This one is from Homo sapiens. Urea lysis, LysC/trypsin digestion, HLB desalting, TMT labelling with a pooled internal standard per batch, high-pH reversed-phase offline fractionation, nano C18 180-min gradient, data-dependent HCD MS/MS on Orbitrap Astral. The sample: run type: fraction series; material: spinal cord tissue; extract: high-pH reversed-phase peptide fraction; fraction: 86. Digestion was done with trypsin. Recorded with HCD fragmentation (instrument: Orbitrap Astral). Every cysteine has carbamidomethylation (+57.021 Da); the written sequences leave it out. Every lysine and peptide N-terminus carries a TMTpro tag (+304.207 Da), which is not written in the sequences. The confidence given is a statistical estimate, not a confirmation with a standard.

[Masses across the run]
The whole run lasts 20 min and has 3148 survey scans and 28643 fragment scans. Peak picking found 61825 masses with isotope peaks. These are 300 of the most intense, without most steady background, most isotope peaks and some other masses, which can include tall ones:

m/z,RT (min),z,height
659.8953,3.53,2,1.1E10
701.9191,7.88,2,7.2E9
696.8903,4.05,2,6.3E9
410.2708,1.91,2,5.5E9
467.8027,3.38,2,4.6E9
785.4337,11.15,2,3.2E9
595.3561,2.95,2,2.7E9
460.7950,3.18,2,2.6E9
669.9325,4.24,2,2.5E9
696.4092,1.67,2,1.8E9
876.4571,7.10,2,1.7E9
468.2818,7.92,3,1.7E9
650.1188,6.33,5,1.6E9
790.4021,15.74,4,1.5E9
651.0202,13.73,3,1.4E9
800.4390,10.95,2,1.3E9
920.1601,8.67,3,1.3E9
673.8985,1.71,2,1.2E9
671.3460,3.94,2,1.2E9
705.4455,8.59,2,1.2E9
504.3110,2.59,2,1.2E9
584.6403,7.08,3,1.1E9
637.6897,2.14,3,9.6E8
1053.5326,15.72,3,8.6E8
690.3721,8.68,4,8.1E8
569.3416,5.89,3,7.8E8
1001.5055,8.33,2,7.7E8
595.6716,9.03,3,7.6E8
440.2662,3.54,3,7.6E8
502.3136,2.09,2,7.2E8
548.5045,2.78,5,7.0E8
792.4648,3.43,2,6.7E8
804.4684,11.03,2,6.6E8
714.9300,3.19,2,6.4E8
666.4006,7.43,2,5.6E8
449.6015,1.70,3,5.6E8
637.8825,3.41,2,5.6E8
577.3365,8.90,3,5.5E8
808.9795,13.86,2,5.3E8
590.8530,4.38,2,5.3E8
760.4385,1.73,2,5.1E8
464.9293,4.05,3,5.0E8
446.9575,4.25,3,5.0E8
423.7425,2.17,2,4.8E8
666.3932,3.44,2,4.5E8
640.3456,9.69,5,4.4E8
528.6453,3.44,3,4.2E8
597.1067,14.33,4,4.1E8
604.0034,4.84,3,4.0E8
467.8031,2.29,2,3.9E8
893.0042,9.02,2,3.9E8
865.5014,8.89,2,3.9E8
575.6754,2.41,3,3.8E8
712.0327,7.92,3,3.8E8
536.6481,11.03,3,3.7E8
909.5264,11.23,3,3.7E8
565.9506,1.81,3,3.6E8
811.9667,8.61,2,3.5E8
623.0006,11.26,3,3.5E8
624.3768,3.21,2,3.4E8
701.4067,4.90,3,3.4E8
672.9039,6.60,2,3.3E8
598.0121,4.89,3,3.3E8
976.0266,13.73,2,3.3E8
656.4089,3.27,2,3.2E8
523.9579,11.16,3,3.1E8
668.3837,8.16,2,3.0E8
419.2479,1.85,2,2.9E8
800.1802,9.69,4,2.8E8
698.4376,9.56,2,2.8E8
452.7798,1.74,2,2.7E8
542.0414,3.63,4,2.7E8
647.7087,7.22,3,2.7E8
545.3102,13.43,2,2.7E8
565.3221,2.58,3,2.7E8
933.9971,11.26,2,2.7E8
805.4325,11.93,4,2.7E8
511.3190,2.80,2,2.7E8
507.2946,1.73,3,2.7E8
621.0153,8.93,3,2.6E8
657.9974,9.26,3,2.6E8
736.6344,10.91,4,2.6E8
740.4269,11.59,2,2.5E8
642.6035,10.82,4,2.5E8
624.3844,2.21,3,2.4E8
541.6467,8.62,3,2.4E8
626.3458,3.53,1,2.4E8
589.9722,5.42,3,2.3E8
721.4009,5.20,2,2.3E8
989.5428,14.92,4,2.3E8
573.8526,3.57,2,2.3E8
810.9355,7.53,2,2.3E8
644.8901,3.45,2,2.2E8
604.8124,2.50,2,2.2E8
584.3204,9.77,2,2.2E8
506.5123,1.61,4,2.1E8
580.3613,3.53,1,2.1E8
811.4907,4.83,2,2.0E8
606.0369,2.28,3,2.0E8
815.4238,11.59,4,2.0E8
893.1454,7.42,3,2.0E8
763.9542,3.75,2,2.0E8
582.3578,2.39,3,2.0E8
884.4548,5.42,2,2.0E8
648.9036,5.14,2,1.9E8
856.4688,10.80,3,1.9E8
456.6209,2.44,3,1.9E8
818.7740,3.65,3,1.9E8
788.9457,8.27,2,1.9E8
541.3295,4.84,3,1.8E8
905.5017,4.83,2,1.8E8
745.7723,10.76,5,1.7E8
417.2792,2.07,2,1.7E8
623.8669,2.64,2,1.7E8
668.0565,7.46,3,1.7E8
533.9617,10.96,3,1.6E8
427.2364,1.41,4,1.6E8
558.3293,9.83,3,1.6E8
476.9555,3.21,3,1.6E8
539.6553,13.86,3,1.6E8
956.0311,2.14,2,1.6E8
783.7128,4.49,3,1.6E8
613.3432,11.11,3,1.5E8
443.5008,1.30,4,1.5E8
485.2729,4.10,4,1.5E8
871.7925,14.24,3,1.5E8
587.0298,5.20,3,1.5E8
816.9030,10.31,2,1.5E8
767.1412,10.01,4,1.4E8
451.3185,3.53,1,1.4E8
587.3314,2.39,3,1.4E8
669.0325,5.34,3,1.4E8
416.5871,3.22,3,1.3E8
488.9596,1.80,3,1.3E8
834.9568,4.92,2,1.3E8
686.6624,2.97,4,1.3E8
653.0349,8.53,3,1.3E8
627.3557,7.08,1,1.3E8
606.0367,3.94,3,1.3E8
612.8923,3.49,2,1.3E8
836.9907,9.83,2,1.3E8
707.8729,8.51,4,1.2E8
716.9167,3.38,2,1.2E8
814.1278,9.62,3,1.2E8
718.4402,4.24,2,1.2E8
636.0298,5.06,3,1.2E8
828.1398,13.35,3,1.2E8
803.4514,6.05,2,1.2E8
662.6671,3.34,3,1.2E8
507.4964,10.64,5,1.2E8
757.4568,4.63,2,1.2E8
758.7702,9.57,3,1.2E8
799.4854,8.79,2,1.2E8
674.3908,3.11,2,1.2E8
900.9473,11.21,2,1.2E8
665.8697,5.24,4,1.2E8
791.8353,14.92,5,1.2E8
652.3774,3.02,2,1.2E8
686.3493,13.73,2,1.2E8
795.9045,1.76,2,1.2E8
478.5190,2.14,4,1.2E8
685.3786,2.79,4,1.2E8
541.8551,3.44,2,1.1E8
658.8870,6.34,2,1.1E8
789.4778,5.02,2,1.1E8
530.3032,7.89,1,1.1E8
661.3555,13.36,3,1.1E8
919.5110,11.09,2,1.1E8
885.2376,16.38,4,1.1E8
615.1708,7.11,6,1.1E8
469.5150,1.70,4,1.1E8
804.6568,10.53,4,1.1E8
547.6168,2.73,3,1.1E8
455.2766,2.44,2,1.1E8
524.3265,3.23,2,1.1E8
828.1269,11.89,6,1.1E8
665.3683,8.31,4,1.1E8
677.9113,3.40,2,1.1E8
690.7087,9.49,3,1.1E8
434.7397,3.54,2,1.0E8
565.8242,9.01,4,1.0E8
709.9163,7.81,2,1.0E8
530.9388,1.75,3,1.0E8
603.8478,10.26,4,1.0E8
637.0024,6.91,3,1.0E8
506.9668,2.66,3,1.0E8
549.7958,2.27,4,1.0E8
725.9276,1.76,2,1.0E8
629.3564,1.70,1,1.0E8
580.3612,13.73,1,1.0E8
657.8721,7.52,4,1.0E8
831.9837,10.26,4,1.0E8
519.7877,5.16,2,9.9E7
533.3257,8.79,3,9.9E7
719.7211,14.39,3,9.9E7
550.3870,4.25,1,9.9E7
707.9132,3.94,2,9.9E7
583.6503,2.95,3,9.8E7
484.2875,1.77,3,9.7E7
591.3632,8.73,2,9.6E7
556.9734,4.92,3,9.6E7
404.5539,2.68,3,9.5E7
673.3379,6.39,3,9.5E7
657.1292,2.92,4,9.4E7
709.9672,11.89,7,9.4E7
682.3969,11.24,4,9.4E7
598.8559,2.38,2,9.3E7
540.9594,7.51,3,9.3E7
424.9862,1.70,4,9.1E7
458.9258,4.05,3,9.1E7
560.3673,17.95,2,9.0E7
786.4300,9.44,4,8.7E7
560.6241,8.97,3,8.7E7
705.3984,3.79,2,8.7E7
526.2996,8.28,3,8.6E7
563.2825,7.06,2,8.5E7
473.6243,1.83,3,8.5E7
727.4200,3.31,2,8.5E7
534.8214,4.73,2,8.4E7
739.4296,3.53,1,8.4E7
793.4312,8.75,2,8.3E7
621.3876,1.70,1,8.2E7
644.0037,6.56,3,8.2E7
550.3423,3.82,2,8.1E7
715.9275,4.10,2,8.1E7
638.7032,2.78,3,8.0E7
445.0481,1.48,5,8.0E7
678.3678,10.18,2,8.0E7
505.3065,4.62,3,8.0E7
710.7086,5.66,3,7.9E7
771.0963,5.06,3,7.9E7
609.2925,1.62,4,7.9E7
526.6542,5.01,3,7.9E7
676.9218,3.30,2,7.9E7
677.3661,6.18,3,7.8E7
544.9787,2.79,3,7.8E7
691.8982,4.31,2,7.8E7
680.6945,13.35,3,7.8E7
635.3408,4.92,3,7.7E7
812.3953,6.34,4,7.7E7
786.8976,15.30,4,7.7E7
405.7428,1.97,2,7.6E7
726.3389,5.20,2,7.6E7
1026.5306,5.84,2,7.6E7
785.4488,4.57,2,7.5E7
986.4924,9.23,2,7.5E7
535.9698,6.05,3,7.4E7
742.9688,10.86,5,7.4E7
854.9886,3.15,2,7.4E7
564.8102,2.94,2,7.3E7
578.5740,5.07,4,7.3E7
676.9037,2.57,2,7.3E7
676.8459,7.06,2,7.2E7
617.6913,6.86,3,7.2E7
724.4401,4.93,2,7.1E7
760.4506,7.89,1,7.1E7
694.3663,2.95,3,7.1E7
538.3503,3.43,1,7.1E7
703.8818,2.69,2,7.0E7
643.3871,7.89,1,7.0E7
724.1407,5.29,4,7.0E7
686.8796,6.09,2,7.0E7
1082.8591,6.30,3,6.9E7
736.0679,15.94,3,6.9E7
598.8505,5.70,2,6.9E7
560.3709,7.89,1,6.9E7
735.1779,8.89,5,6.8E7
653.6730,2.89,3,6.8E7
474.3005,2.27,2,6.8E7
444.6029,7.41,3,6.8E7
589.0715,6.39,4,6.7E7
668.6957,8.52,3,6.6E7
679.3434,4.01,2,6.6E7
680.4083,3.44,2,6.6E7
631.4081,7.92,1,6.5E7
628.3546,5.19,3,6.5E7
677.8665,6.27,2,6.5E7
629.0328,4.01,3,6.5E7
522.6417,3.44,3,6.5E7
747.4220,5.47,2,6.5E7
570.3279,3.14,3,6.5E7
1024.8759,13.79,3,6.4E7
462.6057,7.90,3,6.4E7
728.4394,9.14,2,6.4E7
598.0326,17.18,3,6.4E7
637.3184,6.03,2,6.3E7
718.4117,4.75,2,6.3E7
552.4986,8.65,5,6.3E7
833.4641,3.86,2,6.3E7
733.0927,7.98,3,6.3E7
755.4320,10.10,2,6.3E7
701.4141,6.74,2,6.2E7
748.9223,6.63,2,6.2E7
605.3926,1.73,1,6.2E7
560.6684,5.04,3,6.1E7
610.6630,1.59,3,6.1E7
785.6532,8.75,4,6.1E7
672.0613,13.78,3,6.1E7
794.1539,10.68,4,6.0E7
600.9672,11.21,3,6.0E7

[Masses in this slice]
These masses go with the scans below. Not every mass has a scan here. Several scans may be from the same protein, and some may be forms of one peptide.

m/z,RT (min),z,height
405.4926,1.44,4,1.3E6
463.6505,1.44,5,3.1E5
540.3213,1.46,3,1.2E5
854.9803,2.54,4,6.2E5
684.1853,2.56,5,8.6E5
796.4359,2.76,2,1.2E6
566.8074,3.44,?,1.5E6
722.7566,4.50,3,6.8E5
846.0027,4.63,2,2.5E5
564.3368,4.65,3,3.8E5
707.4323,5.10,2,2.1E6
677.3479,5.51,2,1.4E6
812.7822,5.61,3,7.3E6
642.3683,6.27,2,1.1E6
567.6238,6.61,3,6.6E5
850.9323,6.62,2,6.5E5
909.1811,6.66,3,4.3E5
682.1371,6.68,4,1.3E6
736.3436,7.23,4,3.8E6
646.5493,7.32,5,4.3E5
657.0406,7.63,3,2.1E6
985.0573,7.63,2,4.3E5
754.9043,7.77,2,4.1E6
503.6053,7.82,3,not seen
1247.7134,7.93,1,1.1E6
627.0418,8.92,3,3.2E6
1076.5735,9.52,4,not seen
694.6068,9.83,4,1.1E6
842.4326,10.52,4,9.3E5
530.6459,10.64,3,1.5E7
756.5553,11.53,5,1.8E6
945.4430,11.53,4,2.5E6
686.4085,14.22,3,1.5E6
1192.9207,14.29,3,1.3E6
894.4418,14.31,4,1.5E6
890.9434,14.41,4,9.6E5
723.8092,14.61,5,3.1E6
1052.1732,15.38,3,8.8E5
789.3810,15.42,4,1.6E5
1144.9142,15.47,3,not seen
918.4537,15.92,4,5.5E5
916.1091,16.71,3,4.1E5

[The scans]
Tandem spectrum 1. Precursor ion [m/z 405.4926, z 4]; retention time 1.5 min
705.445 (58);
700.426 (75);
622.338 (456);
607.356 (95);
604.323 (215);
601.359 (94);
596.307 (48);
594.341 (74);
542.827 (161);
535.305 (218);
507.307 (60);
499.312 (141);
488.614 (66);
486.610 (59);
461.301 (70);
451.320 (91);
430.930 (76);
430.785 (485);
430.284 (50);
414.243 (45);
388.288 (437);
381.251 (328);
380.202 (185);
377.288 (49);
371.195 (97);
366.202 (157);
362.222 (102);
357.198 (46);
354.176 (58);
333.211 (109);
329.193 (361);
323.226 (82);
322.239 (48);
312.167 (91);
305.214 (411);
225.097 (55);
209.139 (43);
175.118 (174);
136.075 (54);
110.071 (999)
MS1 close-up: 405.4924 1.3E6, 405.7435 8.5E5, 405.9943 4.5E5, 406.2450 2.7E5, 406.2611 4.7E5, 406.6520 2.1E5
Candidates:
1. TESHVKPGR, probability 99%
From: Synaptosomal-associated protein 47 (SNAP47, Q5SQN1)
Fragment assignments:
immonium H: 110.07
y1: 175.12
internal SH: 225.10
whole tag: 305.21
y3-17: 312.17
y3: 329.19
y6(3+): 333.21
y7(3+): 362.22
b4-18(2+): 371.20
b4(2+): 380.20
y4(2+): 381.25
y5(2+): 430.79
b6(3+): 430.93
y6(2+): 499.31
a2: 507.31
b2: 535.31
y7(2+): 542.83
a3: 594.34
b3-18: 604.32
y8(2+): 607.36
b3: 622.34

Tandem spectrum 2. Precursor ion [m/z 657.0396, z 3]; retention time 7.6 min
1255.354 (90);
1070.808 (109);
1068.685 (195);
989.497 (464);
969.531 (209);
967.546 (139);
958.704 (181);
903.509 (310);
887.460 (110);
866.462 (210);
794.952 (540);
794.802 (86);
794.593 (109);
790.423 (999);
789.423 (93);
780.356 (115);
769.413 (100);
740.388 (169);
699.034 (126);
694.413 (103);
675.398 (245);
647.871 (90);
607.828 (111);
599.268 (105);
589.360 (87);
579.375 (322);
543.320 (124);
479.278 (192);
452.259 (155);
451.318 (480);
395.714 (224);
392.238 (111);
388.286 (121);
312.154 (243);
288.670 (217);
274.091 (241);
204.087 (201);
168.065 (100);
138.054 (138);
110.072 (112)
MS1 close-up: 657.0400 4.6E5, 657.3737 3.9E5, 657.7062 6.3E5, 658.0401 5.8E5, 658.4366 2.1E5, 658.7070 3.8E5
Candidates:
1. SSPVDLVTATDQK, probability 99%
From: Inositol monophosphatase 1 (IMPA1, P29218)
Fragment assignments:
internal PVD: 312.15
y1: 451.32
b2: 479.28
y2: 579.38
y9(2+): 647.87
b4: 675.40
y3: 694.41
y12(2+): 789.42
b5: 790.42
b6: 903.51
y6: 967.55

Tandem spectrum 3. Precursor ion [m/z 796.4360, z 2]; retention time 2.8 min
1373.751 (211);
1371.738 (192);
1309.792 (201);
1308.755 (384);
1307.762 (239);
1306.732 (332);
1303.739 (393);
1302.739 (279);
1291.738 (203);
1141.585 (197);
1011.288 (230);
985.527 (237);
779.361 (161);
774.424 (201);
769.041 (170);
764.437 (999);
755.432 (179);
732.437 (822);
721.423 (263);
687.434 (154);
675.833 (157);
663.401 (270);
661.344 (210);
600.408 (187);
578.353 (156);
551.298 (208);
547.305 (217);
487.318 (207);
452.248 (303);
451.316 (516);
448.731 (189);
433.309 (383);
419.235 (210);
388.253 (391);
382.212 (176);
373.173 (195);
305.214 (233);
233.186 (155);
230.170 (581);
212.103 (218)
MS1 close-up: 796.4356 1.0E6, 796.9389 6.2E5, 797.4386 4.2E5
Candidates:
1. M[Oxidation]VLSNM[Oxidation]EK, probability 90%
From: Inositol monophosphatase 1 (IMPA1, P29218)
Fragment assignments:
whole tag: 305.21
y1-18: 433.31
y1: 451.32
b1: 452.25
b2-64: 487.32
b3-64: 600.41
y3-64: 663.40
b4-64: 687.43
precursor-64(2+): 764.44

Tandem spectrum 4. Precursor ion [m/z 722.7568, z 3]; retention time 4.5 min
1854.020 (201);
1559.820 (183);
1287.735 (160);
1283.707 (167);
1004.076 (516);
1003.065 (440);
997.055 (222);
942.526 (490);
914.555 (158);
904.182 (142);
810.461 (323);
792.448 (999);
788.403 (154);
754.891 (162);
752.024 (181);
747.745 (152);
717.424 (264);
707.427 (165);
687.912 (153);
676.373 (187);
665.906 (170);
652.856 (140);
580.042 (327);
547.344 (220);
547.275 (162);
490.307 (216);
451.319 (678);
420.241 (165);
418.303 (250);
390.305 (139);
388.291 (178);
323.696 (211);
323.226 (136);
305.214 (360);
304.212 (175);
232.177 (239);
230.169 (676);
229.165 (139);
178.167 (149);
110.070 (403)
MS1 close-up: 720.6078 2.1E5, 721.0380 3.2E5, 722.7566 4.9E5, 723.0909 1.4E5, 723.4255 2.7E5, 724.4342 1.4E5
Candidates:
1. IEQD[Dehydrated]GIKPEDK, probability 85%
From: Neuromodulin (GAP43, P17677)
Fragment assignments:
whole tag: 305.21
a1: 390.31
b1: 418.30
y1: 451.32
b2: 547.34
b7(2+): 687.91
y4: 792.45
y9(2+): 810.46
b6: 942.53

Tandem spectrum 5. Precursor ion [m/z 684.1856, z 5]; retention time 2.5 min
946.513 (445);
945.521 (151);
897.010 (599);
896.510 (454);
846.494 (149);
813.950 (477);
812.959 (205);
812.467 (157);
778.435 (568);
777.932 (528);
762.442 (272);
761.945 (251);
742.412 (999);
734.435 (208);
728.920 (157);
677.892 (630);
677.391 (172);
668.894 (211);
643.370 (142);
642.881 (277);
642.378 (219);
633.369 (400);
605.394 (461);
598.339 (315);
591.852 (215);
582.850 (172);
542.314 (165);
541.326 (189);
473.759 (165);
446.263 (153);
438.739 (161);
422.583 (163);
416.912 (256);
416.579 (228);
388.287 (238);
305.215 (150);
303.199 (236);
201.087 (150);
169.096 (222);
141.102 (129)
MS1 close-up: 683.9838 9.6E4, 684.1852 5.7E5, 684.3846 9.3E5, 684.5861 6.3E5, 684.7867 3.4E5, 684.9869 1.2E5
Candidates:
1. KGEGTTTAEAAPATGSKPDEPGK, probability 99%
From: Neuromodulin (GAP43, P17677)
Fragment assignments:
internal AP-28: 141.10
internal AP: 169.10
internal AE: 201.09
y3(2+): 303.20
whole tag: 305.22
y6(2+): 473.76
b5(2+): 541.33
b6-18(2+): 582.85
b6(2+): 591.85
y3: 605.39
b7-18(2+): 633.37
b7(2+): 642.38
b7(2+) 13C: 642.88
b8-18(2+): 668.89
b8(2+): 677.89
y4: 734.44
b9(2+): 742.41
y9(2+): 761.95
y9(2+) 13C: 762.44
b10(2+): 777.93
b10(2+) 13C: 778.44
y10(2+): 812.47
internal PATGSK: 846.49
y12(2+): 896.51
y12(2+) 13C: 897.01
y6: 946.51

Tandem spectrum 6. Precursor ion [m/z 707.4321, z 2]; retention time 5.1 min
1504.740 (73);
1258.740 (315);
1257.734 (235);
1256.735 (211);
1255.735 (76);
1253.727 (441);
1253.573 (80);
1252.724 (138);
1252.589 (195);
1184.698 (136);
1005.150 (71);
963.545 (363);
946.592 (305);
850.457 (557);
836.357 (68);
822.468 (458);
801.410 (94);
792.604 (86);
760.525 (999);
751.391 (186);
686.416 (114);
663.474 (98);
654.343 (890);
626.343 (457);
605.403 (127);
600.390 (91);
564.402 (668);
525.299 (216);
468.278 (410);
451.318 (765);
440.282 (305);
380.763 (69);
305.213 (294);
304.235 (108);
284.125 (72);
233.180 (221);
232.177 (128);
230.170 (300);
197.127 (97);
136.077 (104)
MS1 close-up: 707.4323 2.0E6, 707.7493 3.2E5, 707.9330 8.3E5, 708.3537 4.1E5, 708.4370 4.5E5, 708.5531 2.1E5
Candidates:
1. YGEPVIK, probability 99%
From: Saccharopine dehydrogenase-like oxidoreductase (SCCPDH, Q8NBX0)
Fragment assignments:
immonium Y: 136.08
internal PV: 197.13
internal GEP: 284.13
whole tag: 305.21
y4(2+): 380.76
a1: 440.28
y1: 451.32
b1: 468.28
b2: 525.30
y2: 564.40
a3: 626.34
b3: 654.34
y3: 663.47
b4: 751.39
y4: 760.53
a5: 822.47
b5: 850.46
y6: 946.59
b6: 963.55

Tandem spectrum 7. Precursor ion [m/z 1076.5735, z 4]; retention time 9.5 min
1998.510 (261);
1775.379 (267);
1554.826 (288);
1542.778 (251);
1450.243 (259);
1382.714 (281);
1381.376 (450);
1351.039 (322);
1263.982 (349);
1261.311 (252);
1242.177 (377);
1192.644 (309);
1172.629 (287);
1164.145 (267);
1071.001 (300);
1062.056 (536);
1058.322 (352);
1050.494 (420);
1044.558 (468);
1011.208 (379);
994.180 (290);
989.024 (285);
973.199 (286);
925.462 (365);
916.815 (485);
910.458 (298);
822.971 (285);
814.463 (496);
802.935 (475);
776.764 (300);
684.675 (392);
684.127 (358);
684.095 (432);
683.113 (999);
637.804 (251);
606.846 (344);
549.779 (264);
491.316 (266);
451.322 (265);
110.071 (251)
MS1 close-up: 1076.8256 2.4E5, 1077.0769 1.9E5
Candidates:
1. CKLEEMGFTDVGPENKPVSVQETYEAK via the M+1 peak, probability 90%
From: Septin-10 (SEPTIN10, Q9P0V9)
Fragment assignments:
y1: 451.32
y4: 814.46
b10(2+): 910.46
b16(3+): 916.82
b19(3+): 1011.21
y6: 1044.56
y15(2+): 1164.15
y7: 1172.63
y16(2+): 1192.64
y17(2+): 1242.18
b6-17: 1382.71
y11: 1554.83

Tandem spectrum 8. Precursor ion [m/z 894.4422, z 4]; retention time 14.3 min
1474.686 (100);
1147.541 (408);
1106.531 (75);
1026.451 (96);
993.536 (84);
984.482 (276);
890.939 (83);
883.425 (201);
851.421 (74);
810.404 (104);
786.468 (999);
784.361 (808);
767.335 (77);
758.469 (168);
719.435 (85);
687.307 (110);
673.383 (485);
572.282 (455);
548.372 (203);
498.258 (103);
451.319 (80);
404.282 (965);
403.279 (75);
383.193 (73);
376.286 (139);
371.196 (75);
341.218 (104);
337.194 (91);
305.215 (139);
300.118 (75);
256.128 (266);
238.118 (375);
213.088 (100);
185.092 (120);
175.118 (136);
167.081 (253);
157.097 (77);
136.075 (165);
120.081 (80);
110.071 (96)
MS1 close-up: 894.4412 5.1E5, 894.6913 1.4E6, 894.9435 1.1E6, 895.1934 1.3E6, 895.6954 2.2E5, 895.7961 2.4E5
Candidates:
1. VPDGLPSALEQLYM[Oxidation]EHNNVYTVPDSYFR, probability 90%
From: Fibromodulin (FMOD, Q06828)
Fragment assignments:
immonium H: 110.07
immonium F: 120.08
immonium Y: 136.08
internal PS-28: 157.10
internal PS-18: 167.08
y1: 175.12
internal PS: 185.09
internal PD: 213.09
internal PSA-18: 238.12
internal PSA: 256.13
internal PDS: 300.12
whole tag: 305.22
a1: 376.29
internal PDGL: 383.19
b1: 404.28
internal PSALE: 498.26
y4: 572.28
b4: 673.38
y5: 687.31
a5: 758.47
y6-17: 767.34
y6: 784.36
b5: 786.47
y7: 883.43
y8: 984.48
y9: 1147.54
y12: 1474.69

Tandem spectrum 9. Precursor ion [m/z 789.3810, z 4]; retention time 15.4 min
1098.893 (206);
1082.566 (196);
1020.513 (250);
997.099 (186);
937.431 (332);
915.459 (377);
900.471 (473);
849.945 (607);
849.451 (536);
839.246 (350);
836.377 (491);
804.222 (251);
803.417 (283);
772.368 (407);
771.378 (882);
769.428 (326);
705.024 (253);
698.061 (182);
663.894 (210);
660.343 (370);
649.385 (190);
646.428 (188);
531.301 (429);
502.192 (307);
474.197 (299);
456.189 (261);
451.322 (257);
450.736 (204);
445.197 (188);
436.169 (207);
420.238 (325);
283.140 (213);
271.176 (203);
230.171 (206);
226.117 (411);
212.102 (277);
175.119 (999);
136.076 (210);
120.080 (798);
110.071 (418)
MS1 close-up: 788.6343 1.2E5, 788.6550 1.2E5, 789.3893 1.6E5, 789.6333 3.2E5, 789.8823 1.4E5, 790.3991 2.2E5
Candidates:
1. DWDDTPFPQGIELFCQPGGWQLSR via the M+1 peak, probability 90%
From: Myotubularin-related protein 13 (SBF2, Q86WG5)
Fragment assignments:
immonium F: 120.08
y1: 175.12
internal PGG: 212.10
internal PQG: 283.14
b1: 420.24
internal FCQ: 436.17
y8(2+): 450.74
y7: 803.42
b4: 836.38
y8: 900.47
b5: 937.43

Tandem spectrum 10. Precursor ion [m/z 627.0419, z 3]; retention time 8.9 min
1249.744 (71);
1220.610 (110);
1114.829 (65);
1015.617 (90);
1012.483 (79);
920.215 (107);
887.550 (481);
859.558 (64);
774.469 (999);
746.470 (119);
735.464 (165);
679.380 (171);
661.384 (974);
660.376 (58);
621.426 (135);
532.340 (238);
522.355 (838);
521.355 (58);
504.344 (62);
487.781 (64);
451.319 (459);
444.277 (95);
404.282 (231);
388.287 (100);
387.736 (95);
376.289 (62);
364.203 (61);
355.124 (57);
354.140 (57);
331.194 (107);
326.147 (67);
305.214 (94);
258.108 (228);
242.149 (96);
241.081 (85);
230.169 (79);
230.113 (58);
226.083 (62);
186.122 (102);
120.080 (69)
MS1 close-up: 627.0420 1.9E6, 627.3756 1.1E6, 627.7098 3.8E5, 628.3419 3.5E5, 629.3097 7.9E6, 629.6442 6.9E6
Candidates:
1. VQELIQENVAK, probability 99%
From: Myotubularin-related protein 13 (SBF2, Q86WG5)
Fragment assignments:
internal QE-28: 230.11
internal IQ: 242.15
internal QE: 258.11
whole tag: 305.21
a1: 376.29
b1: 404.28
y1: 451.32
y6-18(2+): 487.78
a2: 504.34
y2: 522.36
b2: 532.34
y3: 621.43
b3: 661.38
y4: 735.46
a4: 746.47
b4: 774.47
a5: 859.56
b5: 887.55
b6: 1015.62

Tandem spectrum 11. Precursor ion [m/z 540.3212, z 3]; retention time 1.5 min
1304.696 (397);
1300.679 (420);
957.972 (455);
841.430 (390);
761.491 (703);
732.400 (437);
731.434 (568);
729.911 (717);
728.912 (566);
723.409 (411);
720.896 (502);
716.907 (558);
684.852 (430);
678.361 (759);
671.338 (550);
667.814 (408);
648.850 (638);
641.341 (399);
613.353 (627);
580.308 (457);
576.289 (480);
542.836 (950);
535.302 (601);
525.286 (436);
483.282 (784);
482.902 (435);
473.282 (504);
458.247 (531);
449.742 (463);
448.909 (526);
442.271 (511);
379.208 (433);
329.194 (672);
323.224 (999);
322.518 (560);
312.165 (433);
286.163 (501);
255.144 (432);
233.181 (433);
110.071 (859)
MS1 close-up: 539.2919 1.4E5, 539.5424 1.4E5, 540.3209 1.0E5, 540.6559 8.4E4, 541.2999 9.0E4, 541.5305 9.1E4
Same neutral mass as scan 1, in a different charge state and at about the same time. Shared peaks include that scan's b2, y3 and y7(2+).
Candidates:
1. TESHVKPGR, probability 90%
From: Synaptosomal-associated protein 47 (SNAP47, Q5SQN1)
Fragment assignments:
immonium H: 110.07
y3-17: 312.17
y3: 329.19
b2: 535.30
y7(2+): 542.84
y4: 761.49

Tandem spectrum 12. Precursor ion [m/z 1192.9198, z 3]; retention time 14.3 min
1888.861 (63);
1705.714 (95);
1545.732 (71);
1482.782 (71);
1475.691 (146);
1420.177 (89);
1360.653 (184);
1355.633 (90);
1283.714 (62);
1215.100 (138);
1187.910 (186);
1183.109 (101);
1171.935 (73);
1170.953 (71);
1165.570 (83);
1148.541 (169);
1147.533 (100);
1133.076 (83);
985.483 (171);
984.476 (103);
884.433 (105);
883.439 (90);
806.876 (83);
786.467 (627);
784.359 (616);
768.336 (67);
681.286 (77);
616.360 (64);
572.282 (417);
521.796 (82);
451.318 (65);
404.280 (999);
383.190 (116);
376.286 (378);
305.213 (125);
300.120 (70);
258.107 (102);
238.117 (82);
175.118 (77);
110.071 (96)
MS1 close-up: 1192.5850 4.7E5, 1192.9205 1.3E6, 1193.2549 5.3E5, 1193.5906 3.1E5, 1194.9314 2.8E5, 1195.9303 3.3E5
Candidates:
1. VPDGLPSALEQLYM[Oxidation]EHN[Deamidated]NVYTVPDSYFR via the M+1 peak, probability 85%
From: Fibromodulin (FMOD, Q06828)
Fragment assignments:
immonium H: 110.07
y1: 175.12
internal EQ: 258.11
internal PDS: 300.12
whole tag: 305.21
a1: 376.29
internal PDGL: 383.19
b1: 404.28
y4: 572.28
b3: 616.36
y6: 784.36
b5: 786.47
y13(2+): 806.88
y7: 883.44
y8: 984.48
y8 13C: 985.48
y9: 1147.53
y9 13C: 1148.54
b18(2+): 1165.57
b19(2+): 1215.10
b10: 1283.71
y11: 1360.65
y12: 1475.69

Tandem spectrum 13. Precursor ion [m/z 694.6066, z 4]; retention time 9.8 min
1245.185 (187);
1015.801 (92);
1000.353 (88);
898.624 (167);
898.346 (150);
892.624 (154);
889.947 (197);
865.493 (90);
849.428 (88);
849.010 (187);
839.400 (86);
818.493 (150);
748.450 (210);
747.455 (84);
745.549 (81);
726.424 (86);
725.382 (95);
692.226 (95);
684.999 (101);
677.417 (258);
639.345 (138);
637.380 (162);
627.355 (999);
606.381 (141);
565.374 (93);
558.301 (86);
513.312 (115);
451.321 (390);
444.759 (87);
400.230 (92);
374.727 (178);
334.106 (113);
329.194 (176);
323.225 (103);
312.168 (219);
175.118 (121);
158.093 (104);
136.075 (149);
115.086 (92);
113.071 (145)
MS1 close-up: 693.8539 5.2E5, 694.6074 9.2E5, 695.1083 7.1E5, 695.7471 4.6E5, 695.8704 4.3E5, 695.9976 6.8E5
Candidates: no confident match

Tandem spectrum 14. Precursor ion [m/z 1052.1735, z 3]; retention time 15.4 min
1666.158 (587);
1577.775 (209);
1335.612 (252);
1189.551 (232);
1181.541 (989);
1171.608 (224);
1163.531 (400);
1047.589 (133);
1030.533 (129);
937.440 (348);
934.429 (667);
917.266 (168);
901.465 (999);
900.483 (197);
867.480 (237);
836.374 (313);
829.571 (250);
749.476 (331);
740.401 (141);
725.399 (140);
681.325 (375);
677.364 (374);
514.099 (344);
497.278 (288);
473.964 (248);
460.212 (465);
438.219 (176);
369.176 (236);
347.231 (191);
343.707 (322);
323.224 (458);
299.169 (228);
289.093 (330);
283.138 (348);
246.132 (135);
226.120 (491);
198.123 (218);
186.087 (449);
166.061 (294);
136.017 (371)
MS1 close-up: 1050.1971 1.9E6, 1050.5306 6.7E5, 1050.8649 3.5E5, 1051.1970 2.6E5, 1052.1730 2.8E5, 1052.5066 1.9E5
Candidates:
1. DWDDTPFPQGIELFCQPGGWQLSR via the M+1 peak, probability 70%
From: Myotubularin-related protein 13 (SBF2, Q86WG5), if the peptide is right
Fragment assignments:
b4: 836.37
y8: 900.48
b5: 937.44
b7-18: 1163.53
b7: 1181.54
y11: 1335.61
y13: 1577.78

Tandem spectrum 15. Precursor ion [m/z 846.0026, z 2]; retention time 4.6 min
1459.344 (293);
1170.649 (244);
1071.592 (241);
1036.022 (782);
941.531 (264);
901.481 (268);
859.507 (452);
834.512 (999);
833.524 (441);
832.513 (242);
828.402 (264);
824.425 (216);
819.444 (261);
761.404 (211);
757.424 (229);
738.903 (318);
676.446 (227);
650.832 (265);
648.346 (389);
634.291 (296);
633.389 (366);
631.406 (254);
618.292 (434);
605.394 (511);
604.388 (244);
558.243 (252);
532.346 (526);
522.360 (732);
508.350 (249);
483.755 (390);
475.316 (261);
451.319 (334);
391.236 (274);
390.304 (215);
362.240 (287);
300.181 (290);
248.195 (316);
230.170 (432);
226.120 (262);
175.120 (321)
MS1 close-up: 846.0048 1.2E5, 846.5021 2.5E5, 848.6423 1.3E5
Candidates:
1. GIGTPQPDVAK, probability 98%
From: Zinc fingers and homeoboxes protein 2 (ZHX2, Q9Y6X8)
Fragment assignments:
b1: 362.24
y1: 451.32
b2: 475.32
y2: 522.36
b3: 532.35
y3-17: 604.39
a4: 605.39
b4: 633.39

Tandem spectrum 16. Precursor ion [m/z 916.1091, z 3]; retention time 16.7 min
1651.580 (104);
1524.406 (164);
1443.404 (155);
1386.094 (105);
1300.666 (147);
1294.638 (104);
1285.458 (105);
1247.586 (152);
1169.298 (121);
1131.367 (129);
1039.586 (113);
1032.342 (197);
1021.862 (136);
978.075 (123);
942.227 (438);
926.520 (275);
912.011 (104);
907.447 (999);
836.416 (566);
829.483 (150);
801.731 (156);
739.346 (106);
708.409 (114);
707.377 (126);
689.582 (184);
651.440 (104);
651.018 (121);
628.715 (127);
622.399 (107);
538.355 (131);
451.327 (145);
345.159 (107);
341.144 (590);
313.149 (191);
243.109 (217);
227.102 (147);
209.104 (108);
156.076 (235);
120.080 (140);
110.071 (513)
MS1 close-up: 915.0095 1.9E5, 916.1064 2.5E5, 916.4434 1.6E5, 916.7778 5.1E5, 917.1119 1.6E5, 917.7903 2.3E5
Candidates:
1. ICEEAPENMVQLLGELMNQSH, probability 90%
From: N-acetylgalactosamine kinase (GALK2, Q01415)
Fragment assignments:
immonium H: 110.07
y1: 156.08
y2: 243.11
internal PEN: 341.14
internal NMV: 345.16
b3: 707.38
b4: 836.42
b5: 907.45
b8: 1247.59

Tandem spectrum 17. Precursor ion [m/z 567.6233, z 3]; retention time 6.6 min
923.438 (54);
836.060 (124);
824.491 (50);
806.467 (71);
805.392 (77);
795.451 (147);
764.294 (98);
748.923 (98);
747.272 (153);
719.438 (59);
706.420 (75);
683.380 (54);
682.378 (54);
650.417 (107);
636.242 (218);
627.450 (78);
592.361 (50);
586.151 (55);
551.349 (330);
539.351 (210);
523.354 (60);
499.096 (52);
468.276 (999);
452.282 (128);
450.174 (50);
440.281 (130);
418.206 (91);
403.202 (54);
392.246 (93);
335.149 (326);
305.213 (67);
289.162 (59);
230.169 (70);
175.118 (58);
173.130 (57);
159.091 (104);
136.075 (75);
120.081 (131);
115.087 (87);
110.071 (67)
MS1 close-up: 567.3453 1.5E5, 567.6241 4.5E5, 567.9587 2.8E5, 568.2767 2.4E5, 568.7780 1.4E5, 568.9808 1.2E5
Candidates:
1. FVVSSLQGEDCR, probability 99%
From: COMM domain-containing protein 5 (COMMD5, Q9GZQ3)
Fragment assignments:
immonium F: 120.08
y1: 175.12
whole tag: 305.21
y2: 335.15
y3: 450.17
b1: 452.28
a2: 523.35
b2: 551.35
y5: 636.24
b3: 650.42
b4-18: 719.44
y6-17: 747.27
y6: 764.29
b5-18: 806.47
b5: 824.49

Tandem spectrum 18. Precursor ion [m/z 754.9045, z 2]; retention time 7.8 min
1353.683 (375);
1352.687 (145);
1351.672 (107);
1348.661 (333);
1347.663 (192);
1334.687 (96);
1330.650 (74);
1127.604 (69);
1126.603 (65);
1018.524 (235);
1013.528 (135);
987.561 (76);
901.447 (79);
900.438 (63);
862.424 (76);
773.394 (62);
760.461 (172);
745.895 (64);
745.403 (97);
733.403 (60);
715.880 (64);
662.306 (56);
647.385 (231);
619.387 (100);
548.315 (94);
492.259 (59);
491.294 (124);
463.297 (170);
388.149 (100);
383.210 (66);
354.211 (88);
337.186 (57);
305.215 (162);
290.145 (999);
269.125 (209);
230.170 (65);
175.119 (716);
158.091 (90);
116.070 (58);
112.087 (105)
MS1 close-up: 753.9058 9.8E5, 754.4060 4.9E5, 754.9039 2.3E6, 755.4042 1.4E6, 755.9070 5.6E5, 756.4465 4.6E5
Candidates:
1. WGVISASVDDR, probability 99%
From: Glutamate--cysteine ligase catalytic subunit (GCLC, P48506)
Fragment assignments:
immonium R-17: 112.09
y1-17: 158.09
y1: 175.12
y2: 290.15
whole tag: 305.22
y3-17: 388.15
a1: 463.30
b1: 491.29
b2: 548.32
a3: 619.39
b3: 647.39
y6: 662.31
precursor-18(2+): 745.90
b4: 760.46
y8: 862.42
b7-18: 987.56
y10: 1018.52
b10: 1334.69

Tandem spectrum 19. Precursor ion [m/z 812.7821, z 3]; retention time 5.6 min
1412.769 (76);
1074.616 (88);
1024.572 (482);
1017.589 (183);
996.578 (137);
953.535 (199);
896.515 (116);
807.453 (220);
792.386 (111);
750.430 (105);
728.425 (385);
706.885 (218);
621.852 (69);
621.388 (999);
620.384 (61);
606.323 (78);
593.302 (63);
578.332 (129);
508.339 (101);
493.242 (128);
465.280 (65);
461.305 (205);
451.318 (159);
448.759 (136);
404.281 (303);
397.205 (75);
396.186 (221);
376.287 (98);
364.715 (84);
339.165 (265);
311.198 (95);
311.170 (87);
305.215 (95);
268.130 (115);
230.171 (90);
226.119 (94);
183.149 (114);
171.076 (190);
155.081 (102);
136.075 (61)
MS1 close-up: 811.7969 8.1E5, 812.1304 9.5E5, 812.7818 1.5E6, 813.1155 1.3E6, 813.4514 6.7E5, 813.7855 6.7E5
Candidates:
1. VGPP[Oxidation]GPAGAP[Oxidation]GPAGPLGEP[Oxidation]GK, probability 70%
From: Collagen alpha-2(V) chain (COL5A2, P05997), if the peptide is right
Fragment assignments:
internal GP: 155.08
internal P[Oxidation]G: 171.08
internal GPA: 226.12
internal GPP[Oxidation]: 268.13
whole tag: 305.22
y3(2+): 311.20
internal P[Oxidation]GPA: 339.17
a1: 376.29
internal P[Oxidation]GPAG: 396.19
internal PLGE: 397.21
b1: 404.28
y1: 451.32
b2: 461.31
internal PP[Oxidation]GPAG: 493.24
y2: 508.34
y3: 621.39
y10(2+): 621.85
y12(2+): 706.89
b5: 728.43
y4: 750.43
y5: 807.45
b7: 896.52
b8: 953.54
a9: 996.58
y7: 1017.59
b9: 1024.57
y8: 1074.62
y12: 1412.77

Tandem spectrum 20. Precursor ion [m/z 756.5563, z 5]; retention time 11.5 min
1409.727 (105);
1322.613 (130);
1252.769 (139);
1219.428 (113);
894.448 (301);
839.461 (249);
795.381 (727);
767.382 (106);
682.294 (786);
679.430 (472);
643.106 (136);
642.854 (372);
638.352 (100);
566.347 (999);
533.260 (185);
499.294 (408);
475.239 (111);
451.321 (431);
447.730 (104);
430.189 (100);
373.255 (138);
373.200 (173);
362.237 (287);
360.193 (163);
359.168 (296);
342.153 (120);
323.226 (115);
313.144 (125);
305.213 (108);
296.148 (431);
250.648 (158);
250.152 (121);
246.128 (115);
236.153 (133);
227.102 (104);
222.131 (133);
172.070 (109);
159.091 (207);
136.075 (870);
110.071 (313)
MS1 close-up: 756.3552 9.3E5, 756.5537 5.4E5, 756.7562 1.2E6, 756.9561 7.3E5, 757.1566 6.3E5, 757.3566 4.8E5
Candidates:
1. CCGLVNGAADWGNNFQHYPELCACLDK via the M+1 peak, probability 90%
From: Tetraspanin-8 (TSPAN8, P19075)
Fragment assignments:
immonium H: 110.07
immonium Y: 136.08
immonium W: 159.09
internal NG: 172.07
internal PE: 227.10
whole tag: 305.21
y1: 451.32
y2: 566.35
y3: 679.43
b3: 682.29
a4: 767.38
b4: 795.38
y4: 839.46
b5: 894.45
b10: 1322.61

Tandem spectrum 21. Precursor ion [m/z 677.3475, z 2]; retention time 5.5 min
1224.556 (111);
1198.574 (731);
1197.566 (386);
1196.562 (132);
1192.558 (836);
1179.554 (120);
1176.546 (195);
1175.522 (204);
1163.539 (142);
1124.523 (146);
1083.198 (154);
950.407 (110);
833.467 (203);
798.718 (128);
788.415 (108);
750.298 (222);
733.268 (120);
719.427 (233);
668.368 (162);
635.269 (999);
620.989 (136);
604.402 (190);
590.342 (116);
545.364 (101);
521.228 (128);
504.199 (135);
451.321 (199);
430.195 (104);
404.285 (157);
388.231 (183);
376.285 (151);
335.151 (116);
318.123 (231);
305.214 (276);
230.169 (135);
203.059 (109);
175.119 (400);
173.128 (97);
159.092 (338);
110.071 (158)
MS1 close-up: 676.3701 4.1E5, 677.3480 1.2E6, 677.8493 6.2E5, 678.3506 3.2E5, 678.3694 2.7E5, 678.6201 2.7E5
Candidates:
1. VSIDNWCR, probability 99%
From: Amyloid beta precursor like protein 2 (APLP2, Q06481)
Fragment assignments:
immonium W: 159.09
y1: 175.12
whole tag: 305.21
y2-17: 318.12
y2: 335.15
a1: 376.29
b1: 404.29
internal SIDN: 430.20
y3-17: 504.20
y3: 521.23
b3: 604.40
y4: 635.27
b4: 719.43
y5-17: 733.27
y5: 750.30
b5: 833.47
y7: 950.41

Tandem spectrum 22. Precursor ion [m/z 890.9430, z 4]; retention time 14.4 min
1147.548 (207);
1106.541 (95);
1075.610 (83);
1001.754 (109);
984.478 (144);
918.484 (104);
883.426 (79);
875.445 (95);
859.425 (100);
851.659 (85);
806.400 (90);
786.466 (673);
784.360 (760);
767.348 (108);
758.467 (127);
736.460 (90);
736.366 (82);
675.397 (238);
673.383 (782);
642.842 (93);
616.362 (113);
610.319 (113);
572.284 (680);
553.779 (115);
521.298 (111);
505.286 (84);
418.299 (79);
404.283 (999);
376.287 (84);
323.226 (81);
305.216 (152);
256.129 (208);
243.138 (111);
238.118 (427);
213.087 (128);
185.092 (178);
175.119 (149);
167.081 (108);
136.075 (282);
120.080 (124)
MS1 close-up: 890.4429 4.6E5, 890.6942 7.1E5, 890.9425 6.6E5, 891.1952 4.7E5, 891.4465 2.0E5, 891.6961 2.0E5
Candidates:
1. VPDGLPSALEQLYMEHNNVYTVPDSYFR via the M+2 peak, probability 90%
From: Fibromodulin (FMOD, Q06828)
Fragment assignments:
immonium F: 120.08
immonium Y: 136.08
internal PS-18: 167.08
y1: 175.12
internal PS: 185.09
internal PD: 213.09
internal PSA-18: 238.12
internal PSA: 256.13
whole tag: 305.22
a1: 376.29
b1: 404.28
y4: 572.28
b3: 616.36
b4: 673.38
y6: 784.36
b5: 786.47
y7: 883.43
y8: 984.48
y9: 1147.55

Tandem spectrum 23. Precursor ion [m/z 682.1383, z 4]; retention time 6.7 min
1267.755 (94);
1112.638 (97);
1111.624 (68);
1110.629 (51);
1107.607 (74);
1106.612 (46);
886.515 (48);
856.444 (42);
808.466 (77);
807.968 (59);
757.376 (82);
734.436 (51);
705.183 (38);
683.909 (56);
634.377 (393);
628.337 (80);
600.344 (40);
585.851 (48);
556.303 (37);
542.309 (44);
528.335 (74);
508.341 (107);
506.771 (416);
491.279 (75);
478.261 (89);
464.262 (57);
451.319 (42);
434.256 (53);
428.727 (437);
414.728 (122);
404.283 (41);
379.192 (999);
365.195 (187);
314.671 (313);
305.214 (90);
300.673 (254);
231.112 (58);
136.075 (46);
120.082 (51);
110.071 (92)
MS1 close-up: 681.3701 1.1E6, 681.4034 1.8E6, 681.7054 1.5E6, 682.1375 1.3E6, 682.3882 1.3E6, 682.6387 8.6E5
Candidates:
1. EGHEVVGVFTVPDKDGK, probability 99%
From: Cytosolic 10-formyltetrahydrofolate dehydrogenase (ALDH1L1, O75891)
Fragment assignments:
immonium H: 110.07
immonium F: 120.08
whole tag: 305.21
b3(2+): 314.67
b4(2+): 379.19
b5(2+): 428.73
b1: 434.26
y1: 451.32
b6(2+): 478.26
b2: 491.28
b7(2+): 506.77
y2: 508.34
y4(2+): 528.34
b8(2+): 556.30
y5(2+): 585.85
a3: 600.34
b3: 628.34
y6(2+): 634.38
y7(2+): 683.91
y8(2+): 734.44
b4: 757.38
y9(2+): 807.97
y9(2+) 13C: 808.47
b5: 856.44
y6: 1267.76

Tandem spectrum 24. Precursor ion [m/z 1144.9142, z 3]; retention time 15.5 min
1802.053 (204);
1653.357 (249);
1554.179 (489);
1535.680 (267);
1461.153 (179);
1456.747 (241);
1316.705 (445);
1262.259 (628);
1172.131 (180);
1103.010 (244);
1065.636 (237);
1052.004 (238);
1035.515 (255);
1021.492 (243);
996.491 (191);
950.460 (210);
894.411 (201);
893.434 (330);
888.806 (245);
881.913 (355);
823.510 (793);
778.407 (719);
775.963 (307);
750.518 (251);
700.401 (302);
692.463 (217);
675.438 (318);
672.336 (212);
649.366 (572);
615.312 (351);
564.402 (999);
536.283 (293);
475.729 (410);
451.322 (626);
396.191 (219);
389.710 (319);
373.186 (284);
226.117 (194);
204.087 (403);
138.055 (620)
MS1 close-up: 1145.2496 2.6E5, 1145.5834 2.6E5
Candidates:
1. ACIEN[Deamidated]GASCIDISGEPQFLELMQLK, probability 99%
From: Saccharopine dehydrogenase-like oxidoreductase (SCCPDH, Q8NBX0)
Fragment assignments:
internal PQ: 226.12
internal PQF: 373.19
y1: 451.32
b2: 536.28
y2: 564.40
internal PQFLE: 615.31
b3: 649.37
y3-17: 675.44
y3: 692.46
y10(2+): 775.96
b4: 778.41
y4: 823.51
b5: 893.43
b6: 950.46
b7: 1021.49
y6: 1065.64

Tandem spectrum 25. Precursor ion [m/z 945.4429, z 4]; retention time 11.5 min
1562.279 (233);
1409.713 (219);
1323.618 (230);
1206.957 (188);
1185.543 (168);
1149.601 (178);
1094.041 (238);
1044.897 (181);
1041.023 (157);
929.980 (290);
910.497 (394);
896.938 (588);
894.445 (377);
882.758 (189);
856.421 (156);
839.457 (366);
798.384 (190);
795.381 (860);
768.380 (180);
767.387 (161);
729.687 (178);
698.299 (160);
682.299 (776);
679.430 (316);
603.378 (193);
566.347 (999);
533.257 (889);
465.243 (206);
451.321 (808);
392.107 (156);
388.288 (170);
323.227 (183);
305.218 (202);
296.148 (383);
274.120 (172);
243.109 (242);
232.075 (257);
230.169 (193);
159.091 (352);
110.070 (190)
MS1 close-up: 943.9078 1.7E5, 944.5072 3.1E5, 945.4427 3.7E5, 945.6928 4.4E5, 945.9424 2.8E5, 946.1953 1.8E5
Candidates:
1. CCGLVNGAADWGNNFQHYPELCACLDK via the M+1 peak, probability 90%
From: Tetraspanin-8 (TSPAN8, P19075)
Fragment assignments:
immonium H: 110.07
immonium W: 159.09
internal CA: 232.08
internal NGA: 243.11
internal LC: 274.12
internal CAC: 392.11
y1: 451.32
b1: 465.24
y2: 566.35
y3: 679.43
b3: 682.30
a4: 767.39
b4: 795.38
y4: 839.46
b5: 894.45
y5: 910.50
y9: 1409.71

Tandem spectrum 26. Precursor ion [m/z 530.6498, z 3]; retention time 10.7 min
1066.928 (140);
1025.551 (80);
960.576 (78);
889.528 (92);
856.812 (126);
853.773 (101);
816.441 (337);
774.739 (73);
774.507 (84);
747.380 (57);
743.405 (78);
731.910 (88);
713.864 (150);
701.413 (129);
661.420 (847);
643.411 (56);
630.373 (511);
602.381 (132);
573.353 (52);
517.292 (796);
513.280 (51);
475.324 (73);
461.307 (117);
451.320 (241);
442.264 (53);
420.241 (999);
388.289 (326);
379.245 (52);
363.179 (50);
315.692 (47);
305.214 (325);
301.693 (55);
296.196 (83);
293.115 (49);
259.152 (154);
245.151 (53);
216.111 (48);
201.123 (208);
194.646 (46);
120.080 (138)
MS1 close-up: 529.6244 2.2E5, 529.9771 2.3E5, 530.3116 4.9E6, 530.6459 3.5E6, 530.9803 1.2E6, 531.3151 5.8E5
Candidates:
1. DPLADLN[Ammonia-loss]IK, probability 75%
From: Clathrin coat assembly protein AP180 (SNAP91, O60641), if the peptide is right
Fragment assignments:
whole tag: 305.21
y4-17(2+): 379.25
b1: 420.24
y1: 451.32
b2: 517.29
a3: 602.38
b3: 630.37
y3-18: 643.41
y3: 661.42
b4: 701.41
y4: 774.51
b5: 816.44
y5: 889.53
y6: 960.58

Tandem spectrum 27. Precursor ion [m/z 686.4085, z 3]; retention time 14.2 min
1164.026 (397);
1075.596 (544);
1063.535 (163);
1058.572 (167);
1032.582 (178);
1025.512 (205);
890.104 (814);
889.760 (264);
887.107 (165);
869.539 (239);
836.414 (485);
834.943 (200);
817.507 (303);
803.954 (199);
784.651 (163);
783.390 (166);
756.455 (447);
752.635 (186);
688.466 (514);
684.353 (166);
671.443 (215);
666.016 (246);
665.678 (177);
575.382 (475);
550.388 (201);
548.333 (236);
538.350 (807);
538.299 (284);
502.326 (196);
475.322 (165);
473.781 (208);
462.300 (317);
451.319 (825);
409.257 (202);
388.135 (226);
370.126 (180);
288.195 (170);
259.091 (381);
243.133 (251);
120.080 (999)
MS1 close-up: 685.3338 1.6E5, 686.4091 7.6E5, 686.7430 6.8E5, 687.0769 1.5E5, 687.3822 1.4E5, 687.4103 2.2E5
Candidates:
1. R[Deamidated]LLEEEIIAFSK, probability 90%
From: Septin-10 (SEPTIN10, Q9P0V9)
Fragment assignments:
immonium F: 120.08
internal LE: 243.13
internal EE: 259.09
b2(2+): 288.20
internal EEE-18: 370.13
internal EEE: 388.14
b4(2+): 409.26
y1: 451.32
b1: 462.30
b5(2+): 473.78
b6(2+): 538.30
y2: 538.35
b2: 575.38
b3-17: 671.44
b3: 688.47
y4: 756.46
b11(2+): 803.95
b4: 817.51
y5: 869.54
b6-17: 1058.57
b6: 1075.60

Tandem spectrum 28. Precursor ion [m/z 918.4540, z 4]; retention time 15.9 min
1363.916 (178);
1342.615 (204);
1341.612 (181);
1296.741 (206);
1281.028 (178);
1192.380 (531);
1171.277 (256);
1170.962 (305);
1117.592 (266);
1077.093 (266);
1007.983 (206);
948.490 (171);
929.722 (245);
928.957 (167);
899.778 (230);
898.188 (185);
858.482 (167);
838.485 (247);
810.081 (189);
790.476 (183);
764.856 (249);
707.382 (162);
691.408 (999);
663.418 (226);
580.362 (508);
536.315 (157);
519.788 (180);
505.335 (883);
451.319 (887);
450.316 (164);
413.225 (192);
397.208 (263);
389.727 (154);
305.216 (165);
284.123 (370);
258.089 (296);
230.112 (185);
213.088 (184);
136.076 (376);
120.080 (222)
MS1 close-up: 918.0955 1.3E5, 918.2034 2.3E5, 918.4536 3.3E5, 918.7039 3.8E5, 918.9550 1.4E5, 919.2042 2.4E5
Candidates:
1. TVWPCYDDVSCTQPDALTSLFSEIEK via the M+1 peak, probability 60%
From: Myotubularin-related protein 13 (SBF2, Q86WG5), if the peptide is right
Fragment assignments:
immonium F: 120.08
immonium Y: 136.08
internal PD: 213.09
internal TQ: 230.11
internal PC: 258.09
internal PDA: 284.12
whole tag: 305.22
internal PDAL: 397.21
y1: 451.32
b2: 505.34
y6-18(2+): 519.79
y2: 580.36
a3: 663.42
b3: 691.41
b5: 948.49
b8: 1341.61
b8 13C: 1342.62

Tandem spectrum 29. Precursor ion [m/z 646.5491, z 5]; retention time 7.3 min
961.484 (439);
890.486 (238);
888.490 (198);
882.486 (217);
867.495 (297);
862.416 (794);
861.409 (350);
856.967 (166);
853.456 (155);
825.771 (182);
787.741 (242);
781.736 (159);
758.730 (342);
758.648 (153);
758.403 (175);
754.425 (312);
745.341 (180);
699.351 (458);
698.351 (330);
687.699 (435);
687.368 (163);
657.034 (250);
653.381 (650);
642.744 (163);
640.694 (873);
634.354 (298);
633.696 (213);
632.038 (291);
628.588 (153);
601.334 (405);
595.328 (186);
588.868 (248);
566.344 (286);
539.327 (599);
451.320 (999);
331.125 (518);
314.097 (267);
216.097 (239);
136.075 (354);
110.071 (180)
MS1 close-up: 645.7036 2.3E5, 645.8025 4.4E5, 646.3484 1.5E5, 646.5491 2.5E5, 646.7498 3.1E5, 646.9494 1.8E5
Candidates:
1. KGEPGVEPGHFGVCVDSLTSDK via the M+1 peak, probability 90%
From: Unconventional myosin-IXb (MYO9B, Q13459)
Fragment assignments:
immonium H: 110.07
y1: 451.32
b5(2+): 539.33
y2: 566.34
b6(2+): 588.87
precursor-18(5+): 642.74
y3: 653.38
b14(3+): 687.37
b14(3+) 13C: 687.70
y4: 754.43
b16(3+): 758.73
b17(3+): 787.74
y5: 867.50

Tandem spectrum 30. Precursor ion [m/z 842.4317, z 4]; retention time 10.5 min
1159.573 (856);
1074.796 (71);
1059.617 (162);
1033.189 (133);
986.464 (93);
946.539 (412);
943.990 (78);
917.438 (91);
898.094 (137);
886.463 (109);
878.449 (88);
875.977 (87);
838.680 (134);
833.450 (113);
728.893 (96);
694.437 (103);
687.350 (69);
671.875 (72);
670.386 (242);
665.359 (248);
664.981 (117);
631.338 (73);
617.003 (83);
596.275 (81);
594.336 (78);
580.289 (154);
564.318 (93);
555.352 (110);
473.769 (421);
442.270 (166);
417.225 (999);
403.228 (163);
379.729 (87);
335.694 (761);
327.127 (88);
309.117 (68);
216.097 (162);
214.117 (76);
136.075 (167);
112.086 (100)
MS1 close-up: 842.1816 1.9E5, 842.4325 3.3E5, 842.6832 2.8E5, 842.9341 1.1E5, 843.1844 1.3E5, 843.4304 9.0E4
Candidates:
1. HLDYLIQATNETNVNIPQM[Oxidation]ADTLFER, probability 90%
From: Clathrin coat assembly protein AP180 (SNAP91, O60641)
Fragment assignments:
immonium R-17: 112.09
immonium Y: 136.08
internal NV: 214.12
internal TN: 216.10
b3(2+): 335.69
b4(2+): 417.23
b1: 442.27
b5(2+): 473.77
b2: 555.35
y4: 564.32
b7(2+): 594.34
y5: 665.36
b3: 670.39
b9-17(2+): 671.88
b10-17(2+): 728.89
b4: 833.45
b5: 946.54
b6: 1059.62
y10-64: 1159.57

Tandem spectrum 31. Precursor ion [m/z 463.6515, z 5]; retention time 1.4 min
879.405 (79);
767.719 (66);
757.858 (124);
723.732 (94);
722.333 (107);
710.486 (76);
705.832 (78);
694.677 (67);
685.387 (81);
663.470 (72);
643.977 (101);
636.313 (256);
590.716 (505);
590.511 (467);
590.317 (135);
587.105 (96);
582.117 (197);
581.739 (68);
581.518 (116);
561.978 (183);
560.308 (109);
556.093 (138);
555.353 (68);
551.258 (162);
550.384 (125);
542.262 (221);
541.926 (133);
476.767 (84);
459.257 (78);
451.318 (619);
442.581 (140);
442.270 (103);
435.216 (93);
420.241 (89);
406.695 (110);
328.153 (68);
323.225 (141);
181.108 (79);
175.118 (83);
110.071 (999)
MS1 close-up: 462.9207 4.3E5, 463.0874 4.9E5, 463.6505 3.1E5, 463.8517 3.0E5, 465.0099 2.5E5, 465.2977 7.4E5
Candidates:
1. DTDHGPQNHHAHLVK, probability 99%
From: Cytosolic 10-formyltetrahydrofolate dehydrogenase (ALDH1L1, O75891)
Fragment assignments:
immonium H: 110.07
b5-18(2+): 406.70
b1: 420.24
y1: 451.32
y2: 550.38
b12(3+): 551.26
y12(3+): 560.31
b3: 636.31
y3: 663.47
b10(2+): 722.33
b11(2+): 757.86

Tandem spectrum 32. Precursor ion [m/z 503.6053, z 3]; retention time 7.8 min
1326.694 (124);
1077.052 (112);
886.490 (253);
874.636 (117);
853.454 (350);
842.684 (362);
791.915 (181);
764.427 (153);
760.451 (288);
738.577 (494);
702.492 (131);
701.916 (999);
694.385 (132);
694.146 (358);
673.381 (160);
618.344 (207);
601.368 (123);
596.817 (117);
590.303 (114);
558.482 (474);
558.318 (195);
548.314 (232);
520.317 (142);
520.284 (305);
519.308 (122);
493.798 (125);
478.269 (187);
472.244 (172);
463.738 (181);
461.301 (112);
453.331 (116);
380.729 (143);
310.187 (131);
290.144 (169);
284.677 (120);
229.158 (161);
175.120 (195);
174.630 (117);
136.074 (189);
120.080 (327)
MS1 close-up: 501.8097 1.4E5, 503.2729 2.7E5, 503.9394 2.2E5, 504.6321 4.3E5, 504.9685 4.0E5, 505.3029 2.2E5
The same neutral mass as scan 18, in a different charge state and at about the same time. Recurring here: scan 18's b2, y1 and y2.
Candidates:
1. WGVISASVDDR, probability 90%
From: Glutamate--cysteine ligase catalytic subunit (GCLC, P48506)
Fragment assignments:
y1: 175.12
y2: 290.14
y9-18(2+): 472.24
a2: 520.32
b2: 548.31

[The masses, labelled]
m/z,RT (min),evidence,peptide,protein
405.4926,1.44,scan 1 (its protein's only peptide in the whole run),TESHVKPGR,SNAP47 (rests on one peptide)
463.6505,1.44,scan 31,DTDHGPQNHHAHLVK,ALDH1L1
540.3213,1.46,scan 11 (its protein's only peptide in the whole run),TESHVKPGR,SNAP47 (rests on one peptide)
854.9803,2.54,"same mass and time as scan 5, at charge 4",KGEGTTTAEAAPATGSKPDEPGK,GAP43
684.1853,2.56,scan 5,KGEGTTTAEAAPATGSKPDEPGK,GAP43
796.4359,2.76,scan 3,M[Oxidation]VLSNM[Oxidation]EK,IMPA1
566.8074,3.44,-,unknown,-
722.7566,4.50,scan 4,IEQD[Dehydrated]GIKPEDK,GAP43
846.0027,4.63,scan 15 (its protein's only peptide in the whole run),GIGTPQPDVAK,ZHX2 (rests on one peptide)
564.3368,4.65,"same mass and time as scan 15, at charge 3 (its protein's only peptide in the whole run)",GIGTPQPDVAK,ZHX2 (rests on one peptide)
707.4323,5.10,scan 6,YGEPVIK,SCCPDH
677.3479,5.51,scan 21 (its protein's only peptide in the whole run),VSIDNWCR,APLP2 (rests on one peptide)
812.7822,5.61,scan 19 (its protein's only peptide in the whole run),VGPP[Oxidation]GPAGAP[Oxidation]GPAGPLGEP[Oxidation]GK (uncertain),"COL5A2, if the peptide is right (rests on one peptide)"
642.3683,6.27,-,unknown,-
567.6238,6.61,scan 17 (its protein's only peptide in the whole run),FVVSSLQGEDCR,COMMD5 (rests on one peptide)
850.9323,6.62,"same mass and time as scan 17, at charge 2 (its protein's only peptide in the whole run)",FVVSSLQGEDCR,COMMD5 (rests on one peptide)
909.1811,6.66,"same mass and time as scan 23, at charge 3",EGHEVVGVFTVPDKDGK,ALDH1L1
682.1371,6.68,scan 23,EGHEVVGVFTVPDKDGK,ALDH1L1
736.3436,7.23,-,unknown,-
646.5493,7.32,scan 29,KGEPGVEPGHFGVCVDSLTSDK via the M+1 peak,MYO9B
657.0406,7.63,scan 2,SSPVDLVTATDQK,IMPA1
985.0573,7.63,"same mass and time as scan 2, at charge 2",SSPVDLVTATDQK,IMPA1
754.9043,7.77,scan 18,WGVISASVDDR,GCLC
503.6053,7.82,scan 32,WGVISASVDDR,GCLC
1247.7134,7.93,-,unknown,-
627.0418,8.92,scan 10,VQELIQENVAK,SBF2
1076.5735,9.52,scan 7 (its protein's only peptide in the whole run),CKLEEMGFTDVGPENKPVSVQETYEAK via the M+1 peak,SEPTIN10 (rests on one peptide)
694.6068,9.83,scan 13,unknown,-
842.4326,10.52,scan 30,HLDYLIQATNETNVNIPQM[Oxidation]ADTLFER,SNAP91
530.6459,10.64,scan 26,DPLADLN[Ammonia-loss]IK (uncertain),"SNAP91, if the peptide is right"
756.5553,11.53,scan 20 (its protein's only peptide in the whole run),CCGLVNGAADWGNNFQHYPELCACLDK via the M+1 peak,TSPAN8 (rests on one peptide)
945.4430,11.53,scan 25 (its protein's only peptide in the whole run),CCGLVNGAADWGNNFQHYPELCACLDK via the M+1 peak,TSPAN8 (rests on one peptide)
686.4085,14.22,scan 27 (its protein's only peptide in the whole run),R[Deamidated]LLEEEIIAFSK,SEPTIN10 (rests on one peptide)
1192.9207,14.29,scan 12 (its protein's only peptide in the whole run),VPDGLPSALEQLYM[Oxidation]EHN[Deamidated]NVYTVPDSYFR via the M+1 peak,FMOD (rests on one peptide)
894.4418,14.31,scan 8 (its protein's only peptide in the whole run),VPDGLPSALEQLYM[Oxidation]EHNNVYTVPDSYFR,FMOD (rests on one peptide)
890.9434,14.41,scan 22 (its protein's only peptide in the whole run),VPDGLPSALEQLYMEHNNVYTVPDSYFR via the M+2 peak,FMOD (rests on one peptide)
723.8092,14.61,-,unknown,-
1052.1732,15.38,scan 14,DWDDTPFPQGIELFCQPGGWQLSR via the M+1 peak (uncertain),"SBF2, if the peptide is right"
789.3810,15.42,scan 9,DWDDTPFPQGIELFCQPGGWQLSR via the M+1 peak,SBF2
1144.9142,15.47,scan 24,ACIEN[Deamidated]GASCIDISGEPQFLELMQLK,SCCPDH
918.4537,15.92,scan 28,TVWPCYDDVSCTQPDALTSLFSEIEK via the M+1 peak (uncertain),"SBF2, if the peptide is right"
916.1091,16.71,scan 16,ICEEAPENMVQLLGELMNQSH,GALK2

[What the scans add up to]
- Scans 2 and 3: 2 peptides of Inositol monophosphatase 1 (IMPA1, P29218). These scans cover residues 37-49 and 174-181 of its 277 residues.
- Scans 4 and 5: 2 peptides of Neuromodulin (GAP43, P17677). These scans cover residues 20-30 and 81-103 of its 238 residues.
- Scans 6 and 24: 2 peptides of Saccharopine dehydrogenase-like oxidoreductase (SCCPDH, Q8NBX0). These scans cover residues 105-136 of its 429 residues.
- Scans 7 and 27: 2 peptides of Septin-10 (SEPTIN10, Q9P0V9). These scans cover residues 325-351 and 411-422 of its 454 residues.
- Scans 9 and 10: 2 peptides of Myotubularin-related protein 13 (SBF2, Q86WG5). These scans cover residues 35-58 and 501-511 of its 1849 residues. Scans 14 and 28 may belong here too.
- Scans 23 and 31: 2 peptides of Cytosolic 10-formyltetrahydrofolate dehydrogenase (ALDH1L1, O75891). These scans cover residues 22-38 and 743-757 of its 902 residues.